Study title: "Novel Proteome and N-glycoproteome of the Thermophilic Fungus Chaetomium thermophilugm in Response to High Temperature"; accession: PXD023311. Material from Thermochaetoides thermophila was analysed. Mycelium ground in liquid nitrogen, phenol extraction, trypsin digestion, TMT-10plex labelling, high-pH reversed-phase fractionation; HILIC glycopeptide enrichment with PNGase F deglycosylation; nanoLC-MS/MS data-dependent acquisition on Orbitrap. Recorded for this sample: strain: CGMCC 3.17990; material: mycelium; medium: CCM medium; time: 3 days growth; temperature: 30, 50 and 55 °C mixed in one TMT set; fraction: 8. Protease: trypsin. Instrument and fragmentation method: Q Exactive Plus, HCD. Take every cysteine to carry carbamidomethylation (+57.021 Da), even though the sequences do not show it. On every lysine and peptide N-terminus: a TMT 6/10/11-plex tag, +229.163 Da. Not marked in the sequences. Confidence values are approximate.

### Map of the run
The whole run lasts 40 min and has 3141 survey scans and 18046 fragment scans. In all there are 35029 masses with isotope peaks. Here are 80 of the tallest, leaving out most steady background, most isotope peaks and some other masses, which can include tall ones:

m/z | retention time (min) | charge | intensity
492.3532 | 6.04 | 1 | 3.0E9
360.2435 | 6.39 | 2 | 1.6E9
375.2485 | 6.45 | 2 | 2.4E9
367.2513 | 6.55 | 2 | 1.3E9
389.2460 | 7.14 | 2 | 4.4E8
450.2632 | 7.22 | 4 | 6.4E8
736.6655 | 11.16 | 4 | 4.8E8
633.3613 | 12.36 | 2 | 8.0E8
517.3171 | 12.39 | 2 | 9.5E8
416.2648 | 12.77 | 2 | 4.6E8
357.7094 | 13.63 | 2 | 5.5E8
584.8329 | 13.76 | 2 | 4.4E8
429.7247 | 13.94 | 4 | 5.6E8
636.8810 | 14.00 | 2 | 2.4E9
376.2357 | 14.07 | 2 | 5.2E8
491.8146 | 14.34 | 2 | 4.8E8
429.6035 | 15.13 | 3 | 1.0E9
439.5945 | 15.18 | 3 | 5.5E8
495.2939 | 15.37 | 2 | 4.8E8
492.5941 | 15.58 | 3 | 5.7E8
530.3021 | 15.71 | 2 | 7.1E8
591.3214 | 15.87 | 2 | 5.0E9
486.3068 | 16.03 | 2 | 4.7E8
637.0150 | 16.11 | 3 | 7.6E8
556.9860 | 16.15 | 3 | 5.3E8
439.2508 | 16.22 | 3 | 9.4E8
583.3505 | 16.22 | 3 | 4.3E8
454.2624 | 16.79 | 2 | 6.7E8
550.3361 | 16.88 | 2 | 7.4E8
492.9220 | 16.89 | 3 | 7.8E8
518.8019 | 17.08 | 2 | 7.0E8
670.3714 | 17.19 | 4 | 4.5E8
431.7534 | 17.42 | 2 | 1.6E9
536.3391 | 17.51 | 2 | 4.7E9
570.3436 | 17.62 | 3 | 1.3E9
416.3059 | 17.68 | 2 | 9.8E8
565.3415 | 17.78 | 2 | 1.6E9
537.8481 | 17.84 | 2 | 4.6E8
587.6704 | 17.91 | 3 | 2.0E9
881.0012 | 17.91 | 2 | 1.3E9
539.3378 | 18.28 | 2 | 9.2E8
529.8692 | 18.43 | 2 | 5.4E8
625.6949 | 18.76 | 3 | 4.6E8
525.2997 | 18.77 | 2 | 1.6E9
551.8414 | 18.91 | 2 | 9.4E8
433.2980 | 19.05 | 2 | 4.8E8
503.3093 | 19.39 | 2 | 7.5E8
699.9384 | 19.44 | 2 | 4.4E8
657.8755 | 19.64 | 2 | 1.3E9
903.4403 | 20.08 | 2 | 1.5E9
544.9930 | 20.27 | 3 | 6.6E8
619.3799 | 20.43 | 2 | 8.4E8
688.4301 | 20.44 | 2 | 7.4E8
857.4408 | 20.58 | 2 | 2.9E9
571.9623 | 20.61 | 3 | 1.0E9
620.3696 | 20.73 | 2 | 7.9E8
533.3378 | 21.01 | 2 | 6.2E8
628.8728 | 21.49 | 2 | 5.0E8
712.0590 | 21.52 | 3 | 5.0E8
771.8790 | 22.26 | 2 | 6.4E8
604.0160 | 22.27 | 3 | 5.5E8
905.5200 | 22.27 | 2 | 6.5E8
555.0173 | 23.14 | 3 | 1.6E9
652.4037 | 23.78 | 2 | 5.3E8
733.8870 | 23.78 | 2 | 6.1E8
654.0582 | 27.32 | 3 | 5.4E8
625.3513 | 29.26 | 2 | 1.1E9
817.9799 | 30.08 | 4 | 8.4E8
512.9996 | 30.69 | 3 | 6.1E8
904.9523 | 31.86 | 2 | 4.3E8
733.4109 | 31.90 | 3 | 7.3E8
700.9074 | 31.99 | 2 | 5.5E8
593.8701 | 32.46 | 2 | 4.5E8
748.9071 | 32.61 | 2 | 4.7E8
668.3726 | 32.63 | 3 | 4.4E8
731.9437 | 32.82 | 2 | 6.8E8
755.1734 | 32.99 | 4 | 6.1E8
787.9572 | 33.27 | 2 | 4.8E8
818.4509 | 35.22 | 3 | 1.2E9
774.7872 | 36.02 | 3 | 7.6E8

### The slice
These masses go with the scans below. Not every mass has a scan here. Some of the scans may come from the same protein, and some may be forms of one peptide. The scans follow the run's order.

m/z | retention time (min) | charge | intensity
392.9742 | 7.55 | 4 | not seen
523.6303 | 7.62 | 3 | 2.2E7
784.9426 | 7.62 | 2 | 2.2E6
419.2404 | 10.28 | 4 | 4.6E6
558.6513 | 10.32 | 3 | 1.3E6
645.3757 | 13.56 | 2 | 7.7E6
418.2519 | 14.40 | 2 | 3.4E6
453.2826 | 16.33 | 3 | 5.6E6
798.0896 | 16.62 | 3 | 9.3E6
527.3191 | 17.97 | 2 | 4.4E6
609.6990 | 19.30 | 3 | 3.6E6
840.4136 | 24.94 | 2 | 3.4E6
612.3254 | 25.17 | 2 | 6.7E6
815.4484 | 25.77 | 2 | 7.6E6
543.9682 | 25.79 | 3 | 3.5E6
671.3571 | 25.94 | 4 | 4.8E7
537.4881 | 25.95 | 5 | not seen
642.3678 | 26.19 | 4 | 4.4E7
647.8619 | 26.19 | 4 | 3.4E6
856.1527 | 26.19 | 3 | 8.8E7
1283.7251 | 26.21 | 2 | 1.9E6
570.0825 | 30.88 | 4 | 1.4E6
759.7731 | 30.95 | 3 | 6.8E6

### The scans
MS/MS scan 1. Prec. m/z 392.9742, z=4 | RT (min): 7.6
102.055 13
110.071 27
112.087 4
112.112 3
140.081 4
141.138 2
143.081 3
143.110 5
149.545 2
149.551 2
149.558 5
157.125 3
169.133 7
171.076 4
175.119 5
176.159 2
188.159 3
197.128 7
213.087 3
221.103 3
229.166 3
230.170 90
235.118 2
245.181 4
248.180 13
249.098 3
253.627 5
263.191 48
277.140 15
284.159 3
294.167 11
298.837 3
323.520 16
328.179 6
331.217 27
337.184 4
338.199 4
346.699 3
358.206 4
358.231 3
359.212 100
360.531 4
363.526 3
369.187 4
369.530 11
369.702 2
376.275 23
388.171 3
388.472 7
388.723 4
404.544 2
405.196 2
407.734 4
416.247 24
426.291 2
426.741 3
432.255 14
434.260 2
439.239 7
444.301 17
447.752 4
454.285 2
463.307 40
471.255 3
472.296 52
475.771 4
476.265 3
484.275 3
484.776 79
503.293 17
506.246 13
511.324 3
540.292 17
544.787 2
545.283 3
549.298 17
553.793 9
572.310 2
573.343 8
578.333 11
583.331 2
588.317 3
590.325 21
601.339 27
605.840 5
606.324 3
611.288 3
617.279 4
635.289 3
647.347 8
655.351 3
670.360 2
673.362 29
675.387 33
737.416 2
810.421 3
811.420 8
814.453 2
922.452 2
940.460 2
Suggested sequence: ELEHRPDSK
Estimated confidence: 99%
Protein: N-acetyltransferase domain-containing protein (CTHT_0046660, G0S9P8, Chaetomium thermophilum)
Peak labels: y1 376.28 | y2 463.31 | y3 578.33 | y4 675.39 | y4++ 338.20 | y5++ 416.25 | y6++ 484.78 | y6+++ 323.52 | y7++ 549.30 | y8++ 605.84 | b1 359.21 | b2 472.30 | b3 601.34 | b4++ 369.70 | b5++ 447.75 | b5+++ 298.84 | b7++ 553.79 | b7+++ 369.53 | y5-NH3 814.45 | y5-NH3++ 407.73 | y6-H2O++ 475.77 | y6-NH3++ 476.27 | y7-H2O++ 540.29 | b2-H2O 454.29 | b3-H2O 583.33 | b5-NH3++ 439.24 | b7-H2O++ 544.79 | b7-NH3++ 545.28 | a1 331.22 | a2 444.30 | a3 573.34 | precursor-H2O++++ 388.47 | internal PD 213.09 | internal HR 294.17 | internal RPD 369.19 | internal HRPD 506.25 | immonium E 102.06 | immonium H 110.07 | immonium R-NH3 112.09 | intact tag 230.17 | precursor-H2O++++ M+1 388.72

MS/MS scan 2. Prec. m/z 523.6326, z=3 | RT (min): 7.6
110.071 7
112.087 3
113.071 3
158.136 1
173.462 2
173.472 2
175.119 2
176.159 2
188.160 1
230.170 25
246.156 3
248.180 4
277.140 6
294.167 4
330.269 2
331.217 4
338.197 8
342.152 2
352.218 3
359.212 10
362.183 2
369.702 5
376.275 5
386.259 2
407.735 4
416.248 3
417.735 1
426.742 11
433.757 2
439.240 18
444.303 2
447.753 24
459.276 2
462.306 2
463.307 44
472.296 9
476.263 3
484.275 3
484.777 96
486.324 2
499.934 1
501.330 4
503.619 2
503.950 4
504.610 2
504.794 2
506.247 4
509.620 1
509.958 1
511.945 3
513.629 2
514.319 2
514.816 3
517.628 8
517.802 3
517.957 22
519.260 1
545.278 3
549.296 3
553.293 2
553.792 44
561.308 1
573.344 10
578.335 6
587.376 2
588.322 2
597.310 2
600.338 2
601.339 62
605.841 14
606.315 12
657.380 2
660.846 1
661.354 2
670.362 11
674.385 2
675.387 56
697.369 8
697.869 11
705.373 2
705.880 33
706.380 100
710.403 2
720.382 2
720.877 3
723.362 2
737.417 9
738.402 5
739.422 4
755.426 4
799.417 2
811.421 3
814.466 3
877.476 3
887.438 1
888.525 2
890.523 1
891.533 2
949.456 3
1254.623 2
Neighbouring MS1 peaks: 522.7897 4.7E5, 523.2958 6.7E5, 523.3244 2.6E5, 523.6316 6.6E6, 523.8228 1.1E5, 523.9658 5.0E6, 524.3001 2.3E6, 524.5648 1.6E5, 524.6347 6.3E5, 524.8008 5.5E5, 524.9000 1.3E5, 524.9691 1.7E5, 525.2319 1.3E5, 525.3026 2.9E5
Same neutral mass as scan 1, at another charge and at about the same time. Shared peaks include scan 1's y2, y3, y4, y4++, y5++, y6++, y7++ and y8++.
Suggested sequence: ELEHRPDSK
Estimated confidence: 99%
Protein: N-acetyltransferase domain-containing protein (CTHT_0046660, G0S9P8, Chaetomium thermophilum)
Peak labels: y1 376.28 | y2 463.31 | y3 578.34 | y4 675.39 | y4++ 338.20 | y5++ 416.25 | y6++ 484.78 | y7++ 549.30 | y8++ 605.84 | b1 359.21 | b2 472.30 | b3 601.34 | b4 738.40 | b4++ 369.70 | b5++ 447.75 | b7++ 553.79 | b8++ 597.31 | y3-NH3 561.31 | y4-H2O 657.38 | y5-NH3 814.47 | y5-NH3++ 407.74 | y6-NH3++ 476.26 | b4-H2O 720.38 | b5-NH3 877.48 | b5-NH3++ 439.24 | b7-NH3++ 545.28 | a1 331.22 | a2 444.30 | a3 573.34 | a4 710.40 | precursor-H2O+++ 517.63 | precursor-NH3+++ 517.96 | internal HR 294.17 | internal HRPD 506.25 | immonium H 110.07 | immonium R-NH3 112.09 | intact tag 230.17

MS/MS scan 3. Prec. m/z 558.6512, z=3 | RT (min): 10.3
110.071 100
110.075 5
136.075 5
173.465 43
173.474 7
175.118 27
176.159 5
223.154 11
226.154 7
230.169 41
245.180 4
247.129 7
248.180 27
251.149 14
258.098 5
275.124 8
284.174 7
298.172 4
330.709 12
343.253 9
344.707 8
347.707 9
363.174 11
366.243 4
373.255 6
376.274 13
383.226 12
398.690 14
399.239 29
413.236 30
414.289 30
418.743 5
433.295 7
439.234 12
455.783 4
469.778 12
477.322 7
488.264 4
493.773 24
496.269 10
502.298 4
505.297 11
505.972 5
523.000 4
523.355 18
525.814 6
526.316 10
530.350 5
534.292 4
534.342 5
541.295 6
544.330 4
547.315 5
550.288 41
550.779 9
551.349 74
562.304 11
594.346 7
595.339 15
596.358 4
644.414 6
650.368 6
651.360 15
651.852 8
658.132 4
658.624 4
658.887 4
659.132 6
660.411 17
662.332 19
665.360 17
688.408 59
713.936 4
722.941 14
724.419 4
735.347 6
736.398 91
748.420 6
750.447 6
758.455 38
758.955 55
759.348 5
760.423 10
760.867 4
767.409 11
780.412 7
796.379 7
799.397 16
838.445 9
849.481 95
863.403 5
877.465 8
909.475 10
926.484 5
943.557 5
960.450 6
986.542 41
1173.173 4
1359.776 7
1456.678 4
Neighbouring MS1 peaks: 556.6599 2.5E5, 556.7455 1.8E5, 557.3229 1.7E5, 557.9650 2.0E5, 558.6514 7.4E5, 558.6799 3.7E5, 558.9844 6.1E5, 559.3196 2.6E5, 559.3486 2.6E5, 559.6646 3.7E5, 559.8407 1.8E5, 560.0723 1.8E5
Suggested sequence: IAHHHLAYEVVR
Estimated confidence: 99%
Protein: Tyrosine--tRNA ligase (CTHT_0059090, G0SD63, Chaetomium thermophilum)
Peak labels: y1 175.12 | y3 373.26 | y4 502.30 | y5 665.36 | y6 736.40 | y7 849.48 | y8 986.54 | y8++ 493.77 | y9++ 562.30 | b1 343.25 | b2 414.29 | b3 551.35 | b4 688.41 | b4++ 344.71 | b5++ 413.24 | b6++ 469.78 | b7++ 505.30 | a3 523.36 | a4 660.41 | internal HL-CO 223.15 | internal HH-CO 247.13 | internal HL 251.15 | internal HH 275.12 | immonium H 110.07 | immonium Y 136.08 | intact tag 230.17

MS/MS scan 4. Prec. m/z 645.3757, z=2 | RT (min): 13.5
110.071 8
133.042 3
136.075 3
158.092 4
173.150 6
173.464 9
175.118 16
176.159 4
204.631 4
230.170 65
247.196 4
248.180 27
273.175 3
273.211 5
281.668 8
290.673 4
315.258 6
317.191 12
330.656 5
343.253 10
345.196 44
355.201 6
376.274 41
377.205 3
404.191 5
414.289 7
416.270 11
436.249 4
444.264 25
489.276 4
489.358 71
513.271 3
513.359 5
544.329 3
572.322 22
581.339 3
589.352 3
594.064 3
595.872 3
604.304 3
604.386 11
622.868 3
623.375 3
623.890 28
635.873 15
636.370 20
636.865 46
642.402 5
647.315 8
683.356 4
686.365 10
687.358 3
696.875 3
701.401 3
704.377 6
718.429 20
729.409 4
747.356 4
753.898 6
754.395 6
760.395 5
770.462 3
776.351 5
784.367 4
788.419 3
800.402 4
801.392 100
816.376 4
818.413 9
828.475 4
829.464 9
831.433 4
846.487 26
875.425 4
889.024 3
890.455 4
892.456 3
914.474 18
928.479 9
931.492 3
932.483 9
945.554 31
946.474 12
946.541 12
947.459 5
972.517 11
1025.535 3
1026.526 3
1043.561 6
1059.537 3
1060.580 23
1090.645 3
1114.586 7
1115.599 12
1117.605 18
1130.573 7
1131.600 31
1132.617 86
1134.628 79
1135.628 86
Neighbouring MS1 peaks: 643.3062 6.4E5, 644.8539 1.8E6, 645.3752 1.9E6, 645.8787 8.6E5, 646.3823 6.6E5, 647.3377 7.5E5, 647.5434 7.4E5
Suggested sequence: DVQNDIK
Estimated confidence: 99%
Protein: Endoplasmic reticulum chaperone BiP (CTHT_0044200, G0S916, Chaetomium thermophilum)
Peak labels: y1 376.27 | y2 489.36 | y3 604.39 | y4 718.43 | y5 846.49 | y6 945.55 | b1 345.20 | b2 444.26 | b3 572.32 | b4 686.37 | b5 801.39 | b6 914.47 | y4-NH3 701.40 | y5-H2O 828.48 | y5-NH3 829.46 | b5-NH3 784.37 | a2 416.27 | a3 544.33 | precursor-H2O++ 636.37 | precursor-NH3++ 636.87 | intact tag 230.17

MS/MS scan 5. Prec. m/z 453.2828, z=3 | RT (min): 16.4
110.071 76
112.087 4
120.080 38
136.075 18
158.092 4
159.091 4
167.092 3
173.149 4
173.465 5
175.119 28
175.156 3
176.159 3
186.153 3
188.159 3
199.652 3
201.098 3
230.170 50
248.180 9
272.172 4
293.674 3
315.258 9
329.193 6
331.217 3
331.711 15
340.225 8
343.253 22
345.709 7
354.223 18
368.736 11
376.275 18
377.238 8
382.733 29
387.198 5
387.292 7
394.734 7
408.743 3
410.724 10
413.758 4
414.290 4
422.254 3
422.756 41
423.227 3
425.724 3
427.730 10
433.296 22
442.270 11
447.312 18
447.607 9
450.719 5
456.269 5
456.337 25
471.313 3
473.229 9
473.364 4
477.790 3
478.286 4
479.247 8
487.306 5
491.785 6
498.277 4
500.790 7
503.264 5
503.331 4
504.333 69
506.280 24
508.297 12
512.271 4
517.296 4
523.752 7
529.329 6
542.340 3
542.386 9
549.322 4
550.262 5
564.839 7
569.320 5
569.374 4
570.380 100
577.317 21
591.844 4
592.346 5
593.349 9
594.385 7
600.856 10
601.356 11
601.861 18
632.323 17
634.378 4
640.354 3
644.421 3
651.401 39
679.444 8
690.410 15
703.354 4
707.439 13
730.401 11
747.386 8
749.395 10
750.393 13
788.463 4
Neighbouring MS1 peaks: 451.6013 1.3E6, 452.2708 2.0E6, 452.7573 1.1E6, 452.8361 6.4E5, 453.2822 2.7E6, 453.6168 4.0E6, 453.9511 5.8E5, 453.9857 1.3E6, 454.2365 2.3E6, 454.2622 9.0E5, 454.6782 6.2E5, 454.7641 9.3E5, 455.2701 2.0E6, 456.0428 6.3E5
Suggested sequence: no reliable match

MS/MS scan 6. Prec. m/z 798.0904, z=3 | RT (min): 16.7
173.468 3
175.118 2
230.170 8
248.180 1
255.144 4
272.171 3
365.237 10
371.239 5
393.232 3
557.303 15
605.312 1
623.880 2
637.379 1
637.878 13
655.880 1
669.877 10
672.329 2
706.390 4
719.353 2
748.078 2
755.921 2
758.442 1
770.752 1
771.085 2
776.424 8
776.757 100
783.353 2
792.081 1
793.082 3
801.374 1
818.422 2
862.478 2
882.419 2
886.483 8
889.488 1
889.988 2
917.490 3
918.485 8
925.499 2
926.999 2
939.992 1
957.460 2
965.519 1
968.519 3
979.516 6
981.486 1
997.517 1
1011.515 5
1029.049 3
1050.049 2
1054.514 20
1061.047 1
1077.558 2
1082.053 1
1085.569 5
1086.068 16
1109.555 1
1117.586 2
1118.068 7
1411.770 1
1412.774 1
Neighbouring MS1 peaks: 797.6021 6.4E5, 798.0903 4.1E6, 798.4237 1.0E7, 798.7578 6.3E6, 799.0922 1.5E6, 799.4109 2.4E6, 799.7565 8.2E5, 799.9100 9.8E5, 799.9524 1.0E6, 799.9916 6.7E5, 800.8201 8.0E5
Suggested sequence: YM[Oxidation]ENVVKPGVEDGEVPR
Estimated confidence: 99%
Protein: N-acetyltransferase domain-containing protein (CTHT_0046660, G0S9P8, Chaetomium thermophilum)
Peak labels: y1 175.12 | y2 272.17 | y3 371.24 | y5 557.30 | y6 672.33 | y7 801.37 | y9 957.46 | y10 1054.51 | y11 1411.77 | y11++ 706.39 | y12++ 755.92 | y14++ 862.48 | y15++ 927.00 | b1 393.23 | b4 783.35 | b5 882.42 | b6 981.49 | b7++ 669.88 | b12++ 918.49 | b14++ 1011.52 | b15++ 1061.05 | y2-NH3 255.14 | b3-CH4SO 605.31 | b4-CH4SO 719.35 | b5-CH4SO 818.42 | b6-CH4SO 917.49 | a1 365.24 | precursor-CH4SO+++ 776.76 | precursor-H2O+++ 792.08 | intact tag 230.17 | y11 M+1 1412.77

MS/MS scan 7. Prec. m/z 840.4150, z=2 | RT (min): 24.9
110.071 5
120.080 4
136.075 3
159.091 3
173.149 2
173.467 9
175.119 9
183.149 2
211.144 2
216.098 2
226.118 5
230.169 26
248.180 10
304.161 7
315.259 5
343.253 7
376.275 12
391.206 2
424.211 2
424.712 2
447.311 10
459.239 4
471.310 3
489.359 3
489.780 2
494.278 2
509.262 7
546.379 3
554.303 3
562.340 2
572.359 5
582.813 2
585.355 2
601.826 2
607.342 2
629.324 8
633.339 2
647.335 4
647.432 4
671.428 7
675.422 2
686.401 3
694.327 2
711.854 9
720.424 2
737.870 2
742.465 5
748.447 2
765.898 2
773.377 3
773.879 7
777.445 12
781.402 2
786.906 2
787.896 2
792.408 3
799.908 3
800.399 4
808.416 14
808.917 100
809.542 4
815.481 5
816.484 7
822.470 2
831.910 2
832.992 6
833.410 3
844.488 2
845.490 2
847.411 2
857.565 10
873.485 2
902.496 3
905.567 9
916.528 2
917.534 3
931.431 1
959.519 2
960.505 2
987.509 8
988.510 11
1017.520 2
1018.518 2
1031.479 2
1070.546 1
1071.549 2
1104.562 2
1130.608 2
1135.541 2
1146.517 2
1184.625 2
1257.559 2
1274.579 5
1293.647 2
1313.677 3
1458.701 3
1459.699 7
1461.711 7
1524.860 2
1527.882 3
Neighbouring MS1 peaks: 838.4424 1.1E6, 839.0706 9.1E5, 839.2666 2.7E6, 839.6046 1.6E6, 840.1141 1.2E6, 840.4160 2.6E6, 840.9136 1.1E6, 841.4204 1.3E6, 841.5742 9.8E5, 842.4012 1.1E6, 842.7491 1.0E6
Suggested sequence: IQNTWDM[Oxidation]LEER
Estimated confidence: 90%
Protein: Tyrosine--tRNA ligase (CTHT_0059090, G0SD63, Chaetomium thermophilum)
Peak labels: y1 175.12 | y2 304.16 | b1 343.25 | b2 471.31 | b3 585.36 | b4 686.40 | b6 987.51 | y5-CH4SO 629.32 | y8-CH4SO 1031.48 | b7-CH4SO 1070.55 | a1 315.26 | precursor-CH4SO++ 808.42 | immonium W 159.09 | intact tag 230.17 | b7-CH4SO M+1 1071.55

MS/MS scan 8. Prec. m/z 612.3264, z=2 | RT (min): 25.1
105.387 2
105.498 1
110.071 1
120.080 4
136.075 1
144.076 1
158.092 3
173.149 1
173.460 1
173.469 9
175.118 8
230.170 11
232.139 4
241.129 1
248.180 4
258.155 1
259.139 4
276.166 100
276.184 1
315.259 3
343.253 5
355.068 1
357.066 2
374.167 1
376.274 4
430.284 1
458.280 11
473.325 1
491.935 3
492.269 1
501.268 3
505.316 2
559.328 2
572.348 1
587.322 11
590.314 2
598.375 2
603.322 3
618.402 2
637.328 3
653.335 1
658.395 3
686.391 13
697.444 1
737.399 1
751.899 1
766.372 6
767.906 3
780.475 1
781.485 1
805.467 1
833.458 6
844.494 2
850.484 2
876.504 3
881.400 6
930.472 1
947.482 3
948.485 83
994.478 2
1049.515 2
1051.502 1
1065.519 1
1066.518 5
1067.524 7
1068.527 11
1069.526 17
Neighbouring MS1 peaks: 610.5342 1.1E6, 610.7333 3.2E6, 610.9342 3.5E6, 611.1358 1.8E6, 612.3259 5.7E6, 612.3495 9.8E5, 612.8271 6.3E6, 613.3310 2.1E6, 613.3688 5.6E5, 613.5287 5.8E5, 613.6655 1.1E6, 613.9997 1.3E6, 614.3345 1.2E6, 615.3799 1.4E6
Suggested sequence: LN[Deamidated]EVFDTR
Estimated confidence: 99%
Protein: 4-aminobutyrate aminotransferase (CTHT_0025770, G0S677, Chaetomium thermophilum)
Peak labels: y1 175.12 | y2 276.17 | y5 637.33 | y6 766.37 | y7 881.40 | b1 343.25 | b2 458.28 | b3 587.32 | b4 686.39 | b5 833.46 | b6 948.49 | y1-NH3 158.09 | y2-H2O 258.16 | y2-NH3 259.14 | y3-NH3 374.17 | b6-H2O 930.47 | a1 315.26 | a2 430.28 | a3 559.33 | a4 658.40 | a5 805.47 | precursor-H2O++ 603.32 | immonium F 120.08 | intact tag 230.17

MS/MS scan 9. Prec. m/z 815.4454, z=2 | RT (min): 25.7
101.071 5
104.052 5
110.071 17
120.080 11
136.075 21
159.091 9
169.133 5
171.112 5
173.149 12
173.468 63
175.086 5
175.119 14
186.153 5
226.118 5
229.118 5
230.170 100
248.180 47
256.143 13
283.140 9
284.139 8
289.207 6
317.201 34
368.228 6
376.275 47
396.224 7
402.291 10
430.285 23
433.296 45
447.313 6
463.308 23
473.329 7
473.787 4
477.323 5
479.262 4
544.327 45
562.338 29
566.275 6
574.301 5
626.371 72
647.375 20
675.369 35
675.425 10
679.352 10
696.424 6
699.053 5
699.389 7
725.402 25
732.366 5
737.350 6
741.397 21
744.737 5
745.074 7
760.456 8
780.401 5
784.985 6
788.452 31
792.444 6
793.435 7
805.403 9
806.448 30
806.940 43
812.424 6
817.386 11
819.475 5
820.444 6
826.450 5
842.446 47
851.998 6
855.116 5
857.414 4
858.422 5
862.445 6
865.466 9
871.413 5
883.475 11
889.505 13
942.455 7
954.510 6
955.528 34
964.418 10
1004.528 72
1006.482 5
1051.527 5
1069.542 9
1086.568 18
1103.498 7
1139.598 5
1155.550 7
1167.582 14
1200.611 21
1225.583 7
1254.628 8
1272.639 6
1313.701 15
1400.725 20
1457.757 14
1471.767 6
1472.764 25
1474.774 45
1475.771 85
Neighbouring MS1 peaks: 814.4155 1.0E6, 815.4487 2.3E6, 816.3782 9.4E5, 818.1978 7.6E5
Suggested sequence: SLNMLTDYSK
Estimated confidence: 99%
Protein: 4-aminobutyrate aminotransferase (CTHT_0025770, G0S677, Chaetomium thermophilum)
Peak labels: y1 376.28 | y2 463.31 | y3 626.37 | y4 741.40 | y5 842.45 | y6 955.53 | y7 1086.57 | y8 1200.61 | y9 1313.70 | b1 317.20 | b2 430.29 | b3 544.33 | b4 675.37 | b5 788.45 | b6 889.51 | b7 1004.53 | b8 1167.58 | b9 1254.63 | y7-NH3 1069.54 | a1 289.21 | a2 402.29 | a4 647.38 | a5 760.46 | a8 1139.60 | precursor-H2O++ 806.45 | precursor-NH3++ 806.94 | immonium M 104.05 | immonium Y 136.08 | intact tag 230.17

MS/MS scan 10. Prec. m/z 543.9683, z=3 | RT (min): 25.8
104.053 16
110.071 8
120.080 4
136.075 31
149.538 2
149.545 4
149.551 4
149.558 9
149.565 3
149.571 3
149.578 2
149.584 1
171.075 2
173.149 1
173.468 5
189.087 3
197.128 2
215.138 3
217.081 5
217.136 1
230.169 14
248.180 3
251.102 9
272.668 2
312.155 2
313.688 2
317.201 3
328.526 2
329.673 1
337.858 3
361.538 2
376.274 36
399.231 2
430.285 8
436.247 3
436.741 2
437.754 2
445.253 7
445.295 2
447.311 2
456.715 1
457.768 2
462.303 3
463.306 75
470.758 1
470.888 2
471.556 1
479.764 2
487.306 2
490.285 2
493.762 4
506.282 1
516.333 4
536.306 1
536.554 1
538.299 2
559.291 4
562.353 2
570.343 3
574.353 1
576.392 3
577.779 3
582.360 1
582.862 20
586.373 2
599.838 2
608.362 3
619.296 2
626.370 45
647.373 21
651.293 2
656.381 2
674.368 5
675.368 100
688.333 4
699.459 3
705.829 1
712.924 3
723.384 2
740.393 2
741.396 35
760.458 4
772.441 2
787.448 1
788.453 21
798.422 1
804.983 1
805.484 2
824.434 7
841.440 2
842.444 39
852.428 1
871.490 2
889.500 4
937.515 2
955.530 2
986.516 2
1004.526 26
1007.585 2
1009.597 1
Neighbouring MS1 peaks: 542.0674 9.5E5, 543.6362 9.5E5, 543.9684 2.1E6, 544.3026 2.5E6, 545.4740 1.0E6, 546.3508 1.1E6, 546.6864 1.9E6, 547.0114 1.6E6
Same neutral mass as scan 9, at another charge and at about the same time. The peaks in common include that scan's b6, b7, y1, y2, y3, y4, y5 and y6.
Suggested sequence: SLNMLTDYSK
Estimated confidence: 99%
Protein: 4-aminobutyrate aminotransferase (CTHT_0025770, G0S677, Chaetomium thermophilum)
Peak labels: y1 376.27 | y2 463.31 | y3 626.37 | y3++ 313.69 | y4 741.40 | y5 842.44 | y6 955.53 | b1 317.20 | b2 430.29 | b4 675.37 | b5 788.45 | b6 889.50 | b7 1004.53 | y2-H2O 445.30 | y3-H2O 608.36 | y4-H2O 723.38 | y5-H2O 824.43 | y6-H2O 937.52 | b6-H2O 871.49 | b7-H2O 986.52 | a3 516.33 | a4 647.37 | a5 760.46 | internal TD-CO 189.09 | internal LT-H2O 197.13 | internal LT 215.14 | internal TD 217.08 | internal YS 251.10 | immonium M 104.05 | immonium Y 136.08 | intact tag 230.17

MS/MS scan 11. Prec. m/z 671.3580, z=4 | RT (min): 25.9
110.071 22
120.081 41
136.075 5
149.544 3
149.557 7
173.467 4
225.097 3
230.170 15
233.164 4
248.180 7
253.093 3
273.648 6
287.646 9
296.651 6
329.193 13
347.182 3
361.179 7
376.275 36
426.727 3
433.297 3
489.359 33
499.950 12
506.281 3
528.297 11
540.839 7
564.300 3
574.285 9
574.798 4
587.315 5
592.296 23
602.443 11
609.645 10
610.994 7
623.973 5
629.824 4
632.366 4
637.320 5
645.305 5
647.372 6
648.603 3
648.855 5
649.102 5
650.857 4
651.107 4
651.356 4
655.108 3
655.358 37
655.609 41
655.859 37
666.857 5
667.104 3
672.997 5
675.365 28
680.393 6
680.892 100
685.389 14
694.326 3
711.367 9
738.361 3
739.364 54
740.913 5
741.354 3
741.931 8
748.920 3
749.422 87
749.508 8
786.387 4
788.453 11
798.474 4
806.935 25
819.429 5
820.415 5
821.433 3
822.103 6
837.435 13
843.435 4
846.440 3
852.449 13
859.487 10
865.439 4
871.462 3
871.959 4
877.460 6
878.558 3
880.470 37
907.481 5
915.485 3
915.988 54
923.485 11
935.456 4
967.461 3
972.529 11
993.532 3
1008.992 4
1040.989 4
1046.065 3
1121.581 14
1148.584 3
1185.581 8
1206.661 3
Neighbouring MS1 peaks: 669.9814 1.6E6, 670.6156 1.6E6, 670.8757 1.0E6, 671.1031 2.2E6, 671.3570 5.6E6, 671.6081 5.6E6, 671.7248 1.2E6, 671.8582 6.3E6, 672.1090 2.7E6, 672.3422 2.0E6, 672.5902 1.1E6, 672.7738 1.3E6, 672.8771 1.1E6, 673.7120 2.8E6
Suggested sequence: GM[Oxidation]GTFIAFDHPNRDEFLIK
Estimated confidence: 99%
Protein: 4-aminobutyrate aminotransferase (CTHT_0025770, G0S677, Chaetomium thermophilum)
Peak labels: y1 376.28 | y2 489.36 | y3 602.44 | y4 749.51 | y5 878.56 | y8++ 632.37 | y9++ 680.89 | y10++ 749.42 | y10+++ 499.95 | y11++ 806.94 | y12++ 880.47 | y12+++ 587.32 | y13++ 915.99 | y13+++ 610.99 | y14++ 972.53 | y15++ 1046.07 | b4 592.30 | b5 739.36 | b6 852.45 | b7 923.49 | b9 1185.58 | b15++ 967.46 | b15+++ 645.31 | b16++ 1040.99 | b16+++ 694.33 | y10-NH3++ 740.91 | y12-H2O++ 871.46 | y12-NH3++ 871.96 | y13-NH3++ 907.48 | b4-CH4SO 528.30 | b4-H2O 574.29 | b5-CH4SO 675.37 | b6-CH4SO 788.45 | b7-CH4SO 859.49 | b9-CH4SO 1121.58 | a4 564.30 | a5 711.37 | precursor-CH4SO++++ 655.36 | precursor-H2O++++ 666.86 | precursor-NH3++++ 667.10 | internal DH-CO 225.10 | internal DH 253.09 | immonium H 110.07 | immonium F 120.08 | intact tag 230.17 | precursor-CH4SO++++ M+1 655.61 | precursor-CH4SO++++ M+2 655.86

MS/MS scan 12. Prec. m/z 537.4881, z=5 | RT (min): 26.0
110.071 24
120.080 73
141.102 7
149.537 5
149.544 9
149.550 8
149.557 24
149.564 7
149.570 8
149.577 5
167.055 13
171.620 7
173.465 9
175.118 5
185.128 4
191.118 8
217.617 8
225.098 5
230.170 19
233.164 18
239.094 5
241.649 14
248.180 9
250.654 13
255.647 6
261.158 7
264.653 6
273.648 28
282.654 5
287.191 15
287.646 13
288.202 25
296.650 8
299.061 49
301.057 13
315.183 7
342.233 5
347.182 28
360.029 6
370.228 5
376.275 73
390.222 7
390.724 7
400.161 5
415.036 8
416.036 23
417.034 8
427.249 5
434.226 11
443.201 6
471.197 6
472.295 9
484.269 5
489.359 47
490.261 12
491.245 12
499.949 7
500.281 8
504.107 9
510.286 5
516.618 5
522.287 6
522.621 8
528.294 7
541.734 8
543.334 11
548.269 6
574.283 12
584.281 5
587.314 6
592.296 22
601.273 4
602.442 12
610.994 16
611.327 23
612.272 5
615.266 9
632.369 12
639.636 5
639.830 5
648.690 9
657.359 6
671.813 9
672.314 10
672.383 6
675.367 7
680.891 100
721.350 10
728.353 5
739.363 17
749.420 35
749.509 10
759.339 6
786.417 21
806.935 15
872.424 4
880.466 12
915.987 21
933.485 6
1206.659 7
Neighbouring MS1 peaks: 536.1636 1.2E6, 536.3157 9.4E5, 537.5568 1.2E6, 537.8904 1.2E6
Suggested sequence: GM[Oxidation]GTFIAFDHPNRDEFLIK selected as M+1
Estimated confidence: 99%
Protein: 4-aminobutyrate aminotransferase (CTHT_0025770, G0S677, Chaetomium thermophilum)
Peak labels: y1 376.28 | y2 489.36 | y3 602.44 | y4 749.51 | y8++ 632.37 | y9++ 680.89 | y10++ 749.42 | y10+++ 499.95 | y11++ 806.94 | y12++ 880.47 | y12+++ 587.31 | y13++ 915.99 | y13+++ 610.99 | y14+++ 648.69 | b1 287.19 | b2 434.23 | b3 491.25 | b4 592.30 | b5 739.36 | y9-NH3++ 672.38 | b2-CH4SO 370.23 | b3-CH4SO 427.25 | b4-CH4SO 528.29 | b4-H2O 574.28 | b5-CH4SO 675.37 | b5-H2O 721.35 | internal IA 185.13 | internal FI-CO 233.16 | internal FI 261.16 | internal FDH 400.16 | internal AFDH 471.20 | internal PNRDE 612.27 | internal PNRDEF 759.34 | immonium H 110.07 | immonium F 120.08 | intact tag 230.17 | y10+++ M+1 500.28 | y13+++ M+1 611.33

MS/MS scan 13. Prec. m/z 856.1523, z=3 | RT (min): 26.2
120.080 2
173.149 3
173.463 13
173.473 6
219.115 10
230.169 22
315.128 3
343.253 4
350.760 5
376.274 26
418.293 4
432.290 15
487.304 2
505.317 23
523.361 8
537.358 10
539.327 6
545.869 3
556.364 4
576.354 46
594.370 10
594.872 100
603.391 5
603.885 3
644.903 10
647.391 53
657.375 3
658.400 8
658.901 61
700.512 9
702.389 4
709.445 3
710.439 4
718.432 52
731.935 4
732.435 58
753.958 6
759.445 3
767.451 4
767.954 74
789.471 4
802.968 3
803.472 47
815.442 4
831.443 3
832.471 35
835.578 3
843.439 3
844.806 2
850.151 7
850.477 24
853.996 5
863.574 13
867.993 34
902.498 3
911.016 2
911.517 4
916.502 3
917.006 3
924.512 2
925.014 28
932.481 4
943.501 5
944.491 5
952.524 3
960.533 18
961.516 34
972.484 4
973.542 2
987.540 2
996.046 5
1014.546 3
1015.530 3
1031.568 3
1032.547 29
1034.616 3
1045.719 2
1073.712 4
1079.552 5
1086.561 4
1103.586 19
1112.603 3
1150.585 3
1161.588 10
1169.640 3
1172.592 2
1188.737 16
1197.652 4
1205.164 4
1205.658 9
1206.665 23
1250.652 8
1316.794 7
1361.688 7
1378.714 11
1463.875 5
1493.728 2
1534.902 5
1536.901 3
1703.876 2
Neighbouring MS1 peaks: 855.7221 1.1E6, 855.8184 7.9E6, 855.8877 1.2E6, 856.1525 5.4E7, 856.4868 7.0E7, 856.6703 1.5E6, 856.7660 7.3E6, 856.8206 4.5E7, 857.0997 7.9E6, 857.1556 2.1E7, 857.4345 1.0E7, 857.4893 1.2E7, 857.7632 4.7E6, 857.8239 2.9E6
Suggested sequence: LKYPLDQFAAENAAAEK
Estimated confidence: 99%
Protein: 4-aminobutyrate aminotransferase (CTHT_0025770, G0S677, Chaetomium thermophilum)
Peak labels: y1 376.27 | y2 505.32 | y3 576.35 | y4 647.39 | y5 718.43 | y6 832.47 | y7 961.52 | y8 1032.55 | y9 1103.59 | y10 1250.65 | y11 1378.71 | y12 1493.73 | y14 1703.88 | y16++ 1112.60 | b1 343.25 | b2 700.51 | b2++ 350.76 | b3 863.57 | b3++ 432.29 | b5 1073.71 | b5++ 537.36 | b6 1188.74 | b6++ 594.87 | b7 1316.79 | b7++ 658.90 | b8 1463.88 | b8++ 732.44 | b9 1534.90 | b9++ 767.95 | b10++ 803.47 | b11++ 867.99 | b12++ 925.01 | b13++ 960.53 | b14++ 996.05 | b15++ 1031.57 | y2-H2O 487.30 | y6-NH3 815.44 | y7-H2O 943.50 | y7-NH3 944.49 | y8-H2O 1014.55 | y8-NH3 1015.53 | y9-NH3 1086.56 | y11-NH3 1361.69 | y14-H2O++ 843.44 | b9-NH3++ 759.45 | b12-NH3++ 916.50 | b14-NH3++ 987.54 | a3 835.58 | a5 1045.72 | precursor-H2O+++ 850.15 | precursor-NH3+++ 850.48 | internal AEN 315.13 | immonium F 120.08 | intact tag 230.17 | b12-NH3++ M+1 917.01

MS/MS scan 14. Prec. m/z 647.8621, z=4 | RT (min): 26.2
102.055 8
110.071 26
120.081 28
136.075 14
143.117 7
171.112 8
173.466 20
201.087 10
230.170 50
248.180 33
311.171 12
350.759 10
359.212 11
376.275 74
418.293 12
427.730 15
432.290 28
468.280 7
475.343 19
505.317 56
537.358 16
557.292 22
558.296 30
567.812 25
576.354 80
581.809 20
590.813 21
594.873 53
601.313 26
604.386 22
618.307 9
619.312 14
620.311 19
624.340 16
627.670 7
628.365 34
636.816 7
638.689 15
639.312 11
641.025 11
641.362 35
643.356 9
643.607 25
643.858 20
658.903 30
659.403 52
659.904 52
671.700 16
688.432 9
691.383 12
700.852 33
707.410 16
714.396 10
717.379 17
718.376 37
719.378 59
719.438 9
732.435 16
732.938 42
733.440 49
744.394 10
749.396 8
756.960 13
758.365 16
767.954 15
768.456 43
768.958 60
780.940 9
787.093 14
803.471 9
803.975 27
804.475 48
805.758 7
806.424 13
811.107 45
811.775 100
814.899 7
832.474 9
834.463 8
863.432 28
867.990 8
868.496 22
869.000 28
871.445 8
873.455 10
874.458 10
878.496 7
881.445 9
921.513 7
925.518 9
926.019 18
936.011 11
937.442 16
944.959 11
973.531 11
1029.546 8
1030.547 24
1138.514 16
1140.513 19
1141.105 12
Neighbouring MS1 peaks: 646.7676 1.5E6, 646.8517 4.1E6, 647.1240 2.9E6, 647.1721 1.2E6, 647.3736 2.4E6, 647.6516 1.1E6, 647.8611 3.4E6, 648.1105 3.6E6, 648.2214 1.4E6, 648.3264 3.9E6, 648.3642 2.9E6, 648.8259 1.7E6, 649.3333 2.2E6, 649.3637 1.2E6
Relative to scan 13, the neutral mass is about 21.98 Da heavier. The peaks in common include scan 13's b7++, b8++, b9++, b10++, y1, y2, y3 and y6. Moved by the same mass, divided by the ion's charge: scan 13's b12++ to 936.01.
Suggested sequence: LKYPLDQFAAENAAAEK with a sodium ion in place of a proton (+21.982 Da) (unlocalised)
Estimated confidence: 90%
Protein: 4-aminobutyrate aminotransferase (CTHT_0025770, G0S677, Chaetomium thermophilum)
Peak labels: y1 376.28 | y2 505.32 | y3 576.35 | y6 832.47 | y10++ 636.82 | y11++ 700.85 | y12++ 758.37 | y13++ 814.90 | y14++ 863.43 | y15++ 944.96 | y16+++ 749.40 | b2++ 350.76 | b3++ 432.29 | b5++ 537.36 | b6++ 594.87 | b7++ 658.90 | b8++ 732.44 | b9++ 767.95 | b10++ 803.47 | b12++ 936.01 | precursor-H2O++++ 643.36 | precursor-NH3++++ 643.61 | immonium E 102.06 | immonium F 120.08 | immonium Y 136.08 | intact tag 230.17 | precursor-NH3++++ M+1 643.86

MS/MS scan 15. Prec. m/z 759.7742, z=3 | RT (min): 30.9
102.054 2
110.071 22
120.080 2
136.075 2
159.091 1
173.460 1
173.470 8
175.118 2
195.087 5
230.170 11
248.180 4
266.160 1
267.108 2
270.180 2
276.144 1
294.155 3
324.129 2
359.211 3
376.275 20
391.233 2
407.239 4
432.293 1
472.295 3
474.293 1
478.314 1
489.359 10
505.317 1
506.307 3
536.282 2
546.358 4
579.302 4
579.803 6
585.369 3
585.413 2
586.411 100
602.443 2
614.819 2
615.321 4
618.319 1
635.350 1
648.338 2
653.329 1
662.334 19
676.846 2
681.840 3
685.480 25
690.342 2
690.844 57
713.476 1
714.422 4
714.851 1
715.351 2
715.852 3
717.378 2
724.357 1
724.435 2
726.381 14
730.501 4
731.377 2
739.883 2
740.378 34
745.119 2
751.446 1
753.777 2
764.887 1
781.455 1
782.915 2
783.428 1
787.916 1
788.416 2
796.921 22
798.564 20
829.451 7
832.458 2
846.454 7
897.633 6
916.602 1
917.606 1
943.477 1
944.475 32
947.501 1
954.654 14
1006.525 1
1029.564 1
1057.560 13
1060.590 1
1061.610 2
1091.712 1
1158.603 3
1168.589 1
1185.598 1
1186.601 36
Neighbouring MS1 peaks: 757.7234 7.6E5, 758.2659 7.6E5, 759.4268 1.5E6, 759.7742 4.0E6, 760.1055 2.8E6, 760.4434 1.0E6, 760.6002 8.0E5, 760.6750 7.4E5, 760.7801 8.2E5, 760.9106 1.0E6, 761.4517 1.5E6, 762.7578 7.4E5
Suggested sequence: ELIEDDIEHGVLVPLK
Estimated confidence: 99%
Protein: tRNA-specific adenosine-34 deaminase subunit tad3-like protein (CTHT_0008340, G0S010, Chaetomium thermophilum)
Peak labels: y1 376.28 | y2 489.36 | y3 586.41 | y4 685.48 | y5 798.56 | y6 897.63 | y7 954.65 | y8 1091.71 | y8++ 546.36 | b1 359.21 | b2 472.30 | b4 714.42 | b5 829.45 | b6 944.48 | b7 1057.56 | b8 1186.60 | b9++ 662.33 | b10++ 690.84 | b11++ 740.38 | b12++ 796.92 | b13++ 846.45 | b8-H2O 1168.59 | b9-H2O++ 653.33 | b10-H2O++ 681.84 | b11-H2O++ 731.38 | b12-H2O++ 787.92 | a7 1029.56 | a8 1158.60 | precursor-H2O+++ 753.78 | internal HG 195.09 | internal EH 267.11 | internal GVL 270.18 | internal HGV 294.16 | internal EHG 324.13 | internal HGVL 407.24 | immonium E 102.05 | immonium H 110.07 | intact tag 230.17 | b12-H2O++ M+1 788.42

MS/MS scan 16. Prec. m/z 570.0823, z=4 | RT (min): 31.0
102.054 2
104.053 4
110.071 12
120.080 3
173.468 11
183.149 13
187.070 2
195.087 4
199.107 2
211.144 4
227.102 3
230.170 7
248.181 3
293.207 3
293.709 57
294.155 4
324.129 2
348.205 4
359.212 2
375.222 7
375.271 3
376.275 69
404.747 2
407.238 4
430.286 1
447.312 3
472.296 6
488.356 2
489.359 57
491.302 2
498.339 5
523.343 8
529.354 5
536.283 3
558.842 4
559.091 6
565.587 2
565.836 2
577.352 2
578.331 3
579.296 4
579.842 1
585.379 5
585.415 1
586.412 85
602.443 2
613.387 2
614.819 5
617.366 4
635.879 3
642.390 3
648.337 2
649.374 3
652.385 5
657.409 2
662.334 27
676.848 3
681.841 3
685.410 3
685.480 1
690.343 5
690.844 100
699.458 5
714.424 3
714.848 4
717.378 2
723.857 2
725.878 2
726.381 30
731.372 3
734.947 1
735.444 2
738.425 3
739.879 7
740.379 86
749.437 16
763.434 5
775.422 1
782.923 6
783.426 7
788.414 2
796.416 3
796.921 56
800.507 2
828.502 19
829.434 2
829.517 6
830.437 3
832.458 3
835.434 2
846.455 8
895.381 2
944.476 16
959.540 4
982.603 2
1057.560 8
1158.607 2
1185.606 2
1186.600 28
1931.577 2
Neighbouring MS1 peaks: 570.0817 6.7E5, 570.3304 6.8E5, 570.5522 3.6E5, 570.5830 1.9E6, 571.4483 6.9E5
Same neutral mass as scan 15, at another charge and at about the same time. The peaks in common include that scan's b10++, b11++, b12++, b13++, y1, y2, y3 and y4.
Suggested sequence: ELIEDDIEHGVLVPLK
Estimated confidence: 99%
Protein: tRNA-specific adenosine-34 deaminase subunit tad3-like protein (CTHT_0008340, G0S010, Chaetomium thermophilum)
Peak labels: y1 376.28 | y2 489.36 | y3 586.41 | y3++ 293.71 | y4 685.48 | b1 359.21 | b2 472.30 | b3 585.38 | b4 714.42 | b6 944.48 | b7 1057.56 | b8 1186.60 | b9++ 662.33 | b10++ 690.84 | b11++ 740.38 | b12++ 796.92 | b13++ 846.46 | b10-H2O++ 681.84 | b11-H2O++ 731.37 | a8 1158.61 | internal PL-CO 183.15 | internal HG 195.09 | internal PL 211.14 | internal HGV 294.16 | internal EHG 324.13 | internal HGVL 407.24 | immonium E 102.05 | immonium H 110.07 | intact tag 230.17
Likely co-fragmented peptide: SLVLGEMPEFK, 3+, precursor 569.99. Ions: b2 430.29 | y2 523.34 | b3 529.35 | y3 652.39 | b5 699.46 | y4 749.44 | b6 828.50 | b7 959.54

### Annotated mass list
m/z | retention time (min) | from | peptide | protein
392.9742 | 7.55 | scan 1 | ELEHRPDSK | N-acetyltransferase domain-containing protein (G0S9P8)
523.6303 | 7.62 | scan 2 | ELEHRPDSK | N-acetyltransferase domain-containing protein (G0S9P8)
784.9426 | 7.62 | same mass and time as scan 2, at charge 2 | ELEHRPDSK | N-acetyltransferase domain-containing protein (G0S9P8)
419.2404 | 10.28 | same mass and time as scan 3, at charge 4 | IAHHHLAYEVVR | Tyrosine--tRNA ligase (G0SD63)
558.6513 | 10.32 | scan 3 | IAHHHLAYEVVR | Tyrosine--tRNA ligase (G0SD63)
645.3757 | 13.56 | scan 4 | DVQNDIK | Endoplasmic reticulum chaperone BiP (G0S916)
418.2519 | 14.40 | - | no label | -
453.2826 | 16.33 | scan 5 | no label | -
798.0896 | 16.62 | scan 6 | YM[Oxidation]ENVVKPGVEDGEVPR | N-acetyltransferase domain-containing protein (G0S9P8)
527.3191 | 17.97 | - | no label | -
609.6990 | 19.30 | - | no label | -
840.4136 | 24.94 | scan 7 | IQNTWDM[Oxidation]LEER | Tyrosine--tRNA ligase (G0SD63)
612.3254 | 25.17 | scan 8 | LN[Deamidated]EVFDTR | 4-aminobutyrate aminotransferase (G0S677)
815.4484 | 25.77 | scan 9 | SLNMLTDYSK | 4-aminobutyrate aminotransferase (G0S677)
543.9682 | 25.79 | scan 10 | SLNMLTDYSK | 4-aminobutyrate aminotransferase (G0S677)
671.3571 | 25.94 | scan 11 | GM[Oxidation]GTFIAFDHPNRDEFLIK | 4-aminobutyrate aminotransferase (G0S677)
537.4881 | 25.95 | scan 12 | GM[Oxidation]GTFIAFDHPNRDEFLIK selected as M+1 | 4-aminobutyrate aminotransferase (G0S677)
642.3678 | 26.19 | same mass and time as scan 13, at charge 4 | LKYPLDQFAAENAAAEK | 4-aminobutyrate aminotransferase (G0S677)
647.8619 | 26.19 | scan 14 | LKYPLDQFAAENAAAEK with a sodium ion in place of a proton (+21.982 Da); the site is not settled | 4-aminobutyrate aminotransferase (G0S677)
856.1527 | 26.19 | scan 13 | LKYPLDQFAAENAAAEK | 4-aminobutyrate aminotransferase (G0S677)
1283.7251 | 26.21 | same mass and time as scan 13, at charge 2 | LKYPLDQFAAENAAAEK | 4-aminobutyrate aminotransferase (G0S677)
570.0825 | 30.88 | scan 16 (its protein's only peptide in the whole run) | ELIEDDIEHGVLVPLK | tRNA-specific adenosine-34 deaminase subunit tad3-like protein (G0S010) (rests on one peptide)
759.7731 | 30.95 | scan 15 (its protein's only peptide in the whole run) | ELIEDDIEHGVLVPLK | tRNA-specific adenosine-34 deaminase subunit tad3-like protein (G0S010) (rests on one peptide)

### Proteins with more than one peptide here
- Scans 1, 2 and 6: 2 peptides of N-acetyltransferase domain-containing protein (CTHT_0046660, G0S9P8, Chaetomium thermophilum). These scans cover residues 83-99 and 146-154 of its 244 residues.
- Scans 3 and 7: 2 peptides of Tyrosine--tRNA ligase (CTHT_0059090, G0SD63, Chaetomium thermophilum). These scans cover residues 64-74 and 385-396 of its 648 residues.
- Scans 8, 9, 10, 11, 12, 13 and 14: 4 peptides of 4-aminobutyrate aminotransferase (CTHT_0025770, G0S677, Chaetomium thermophilum). These scans cover residues 70-87, 261-277 and 445-463 of its 506 residues.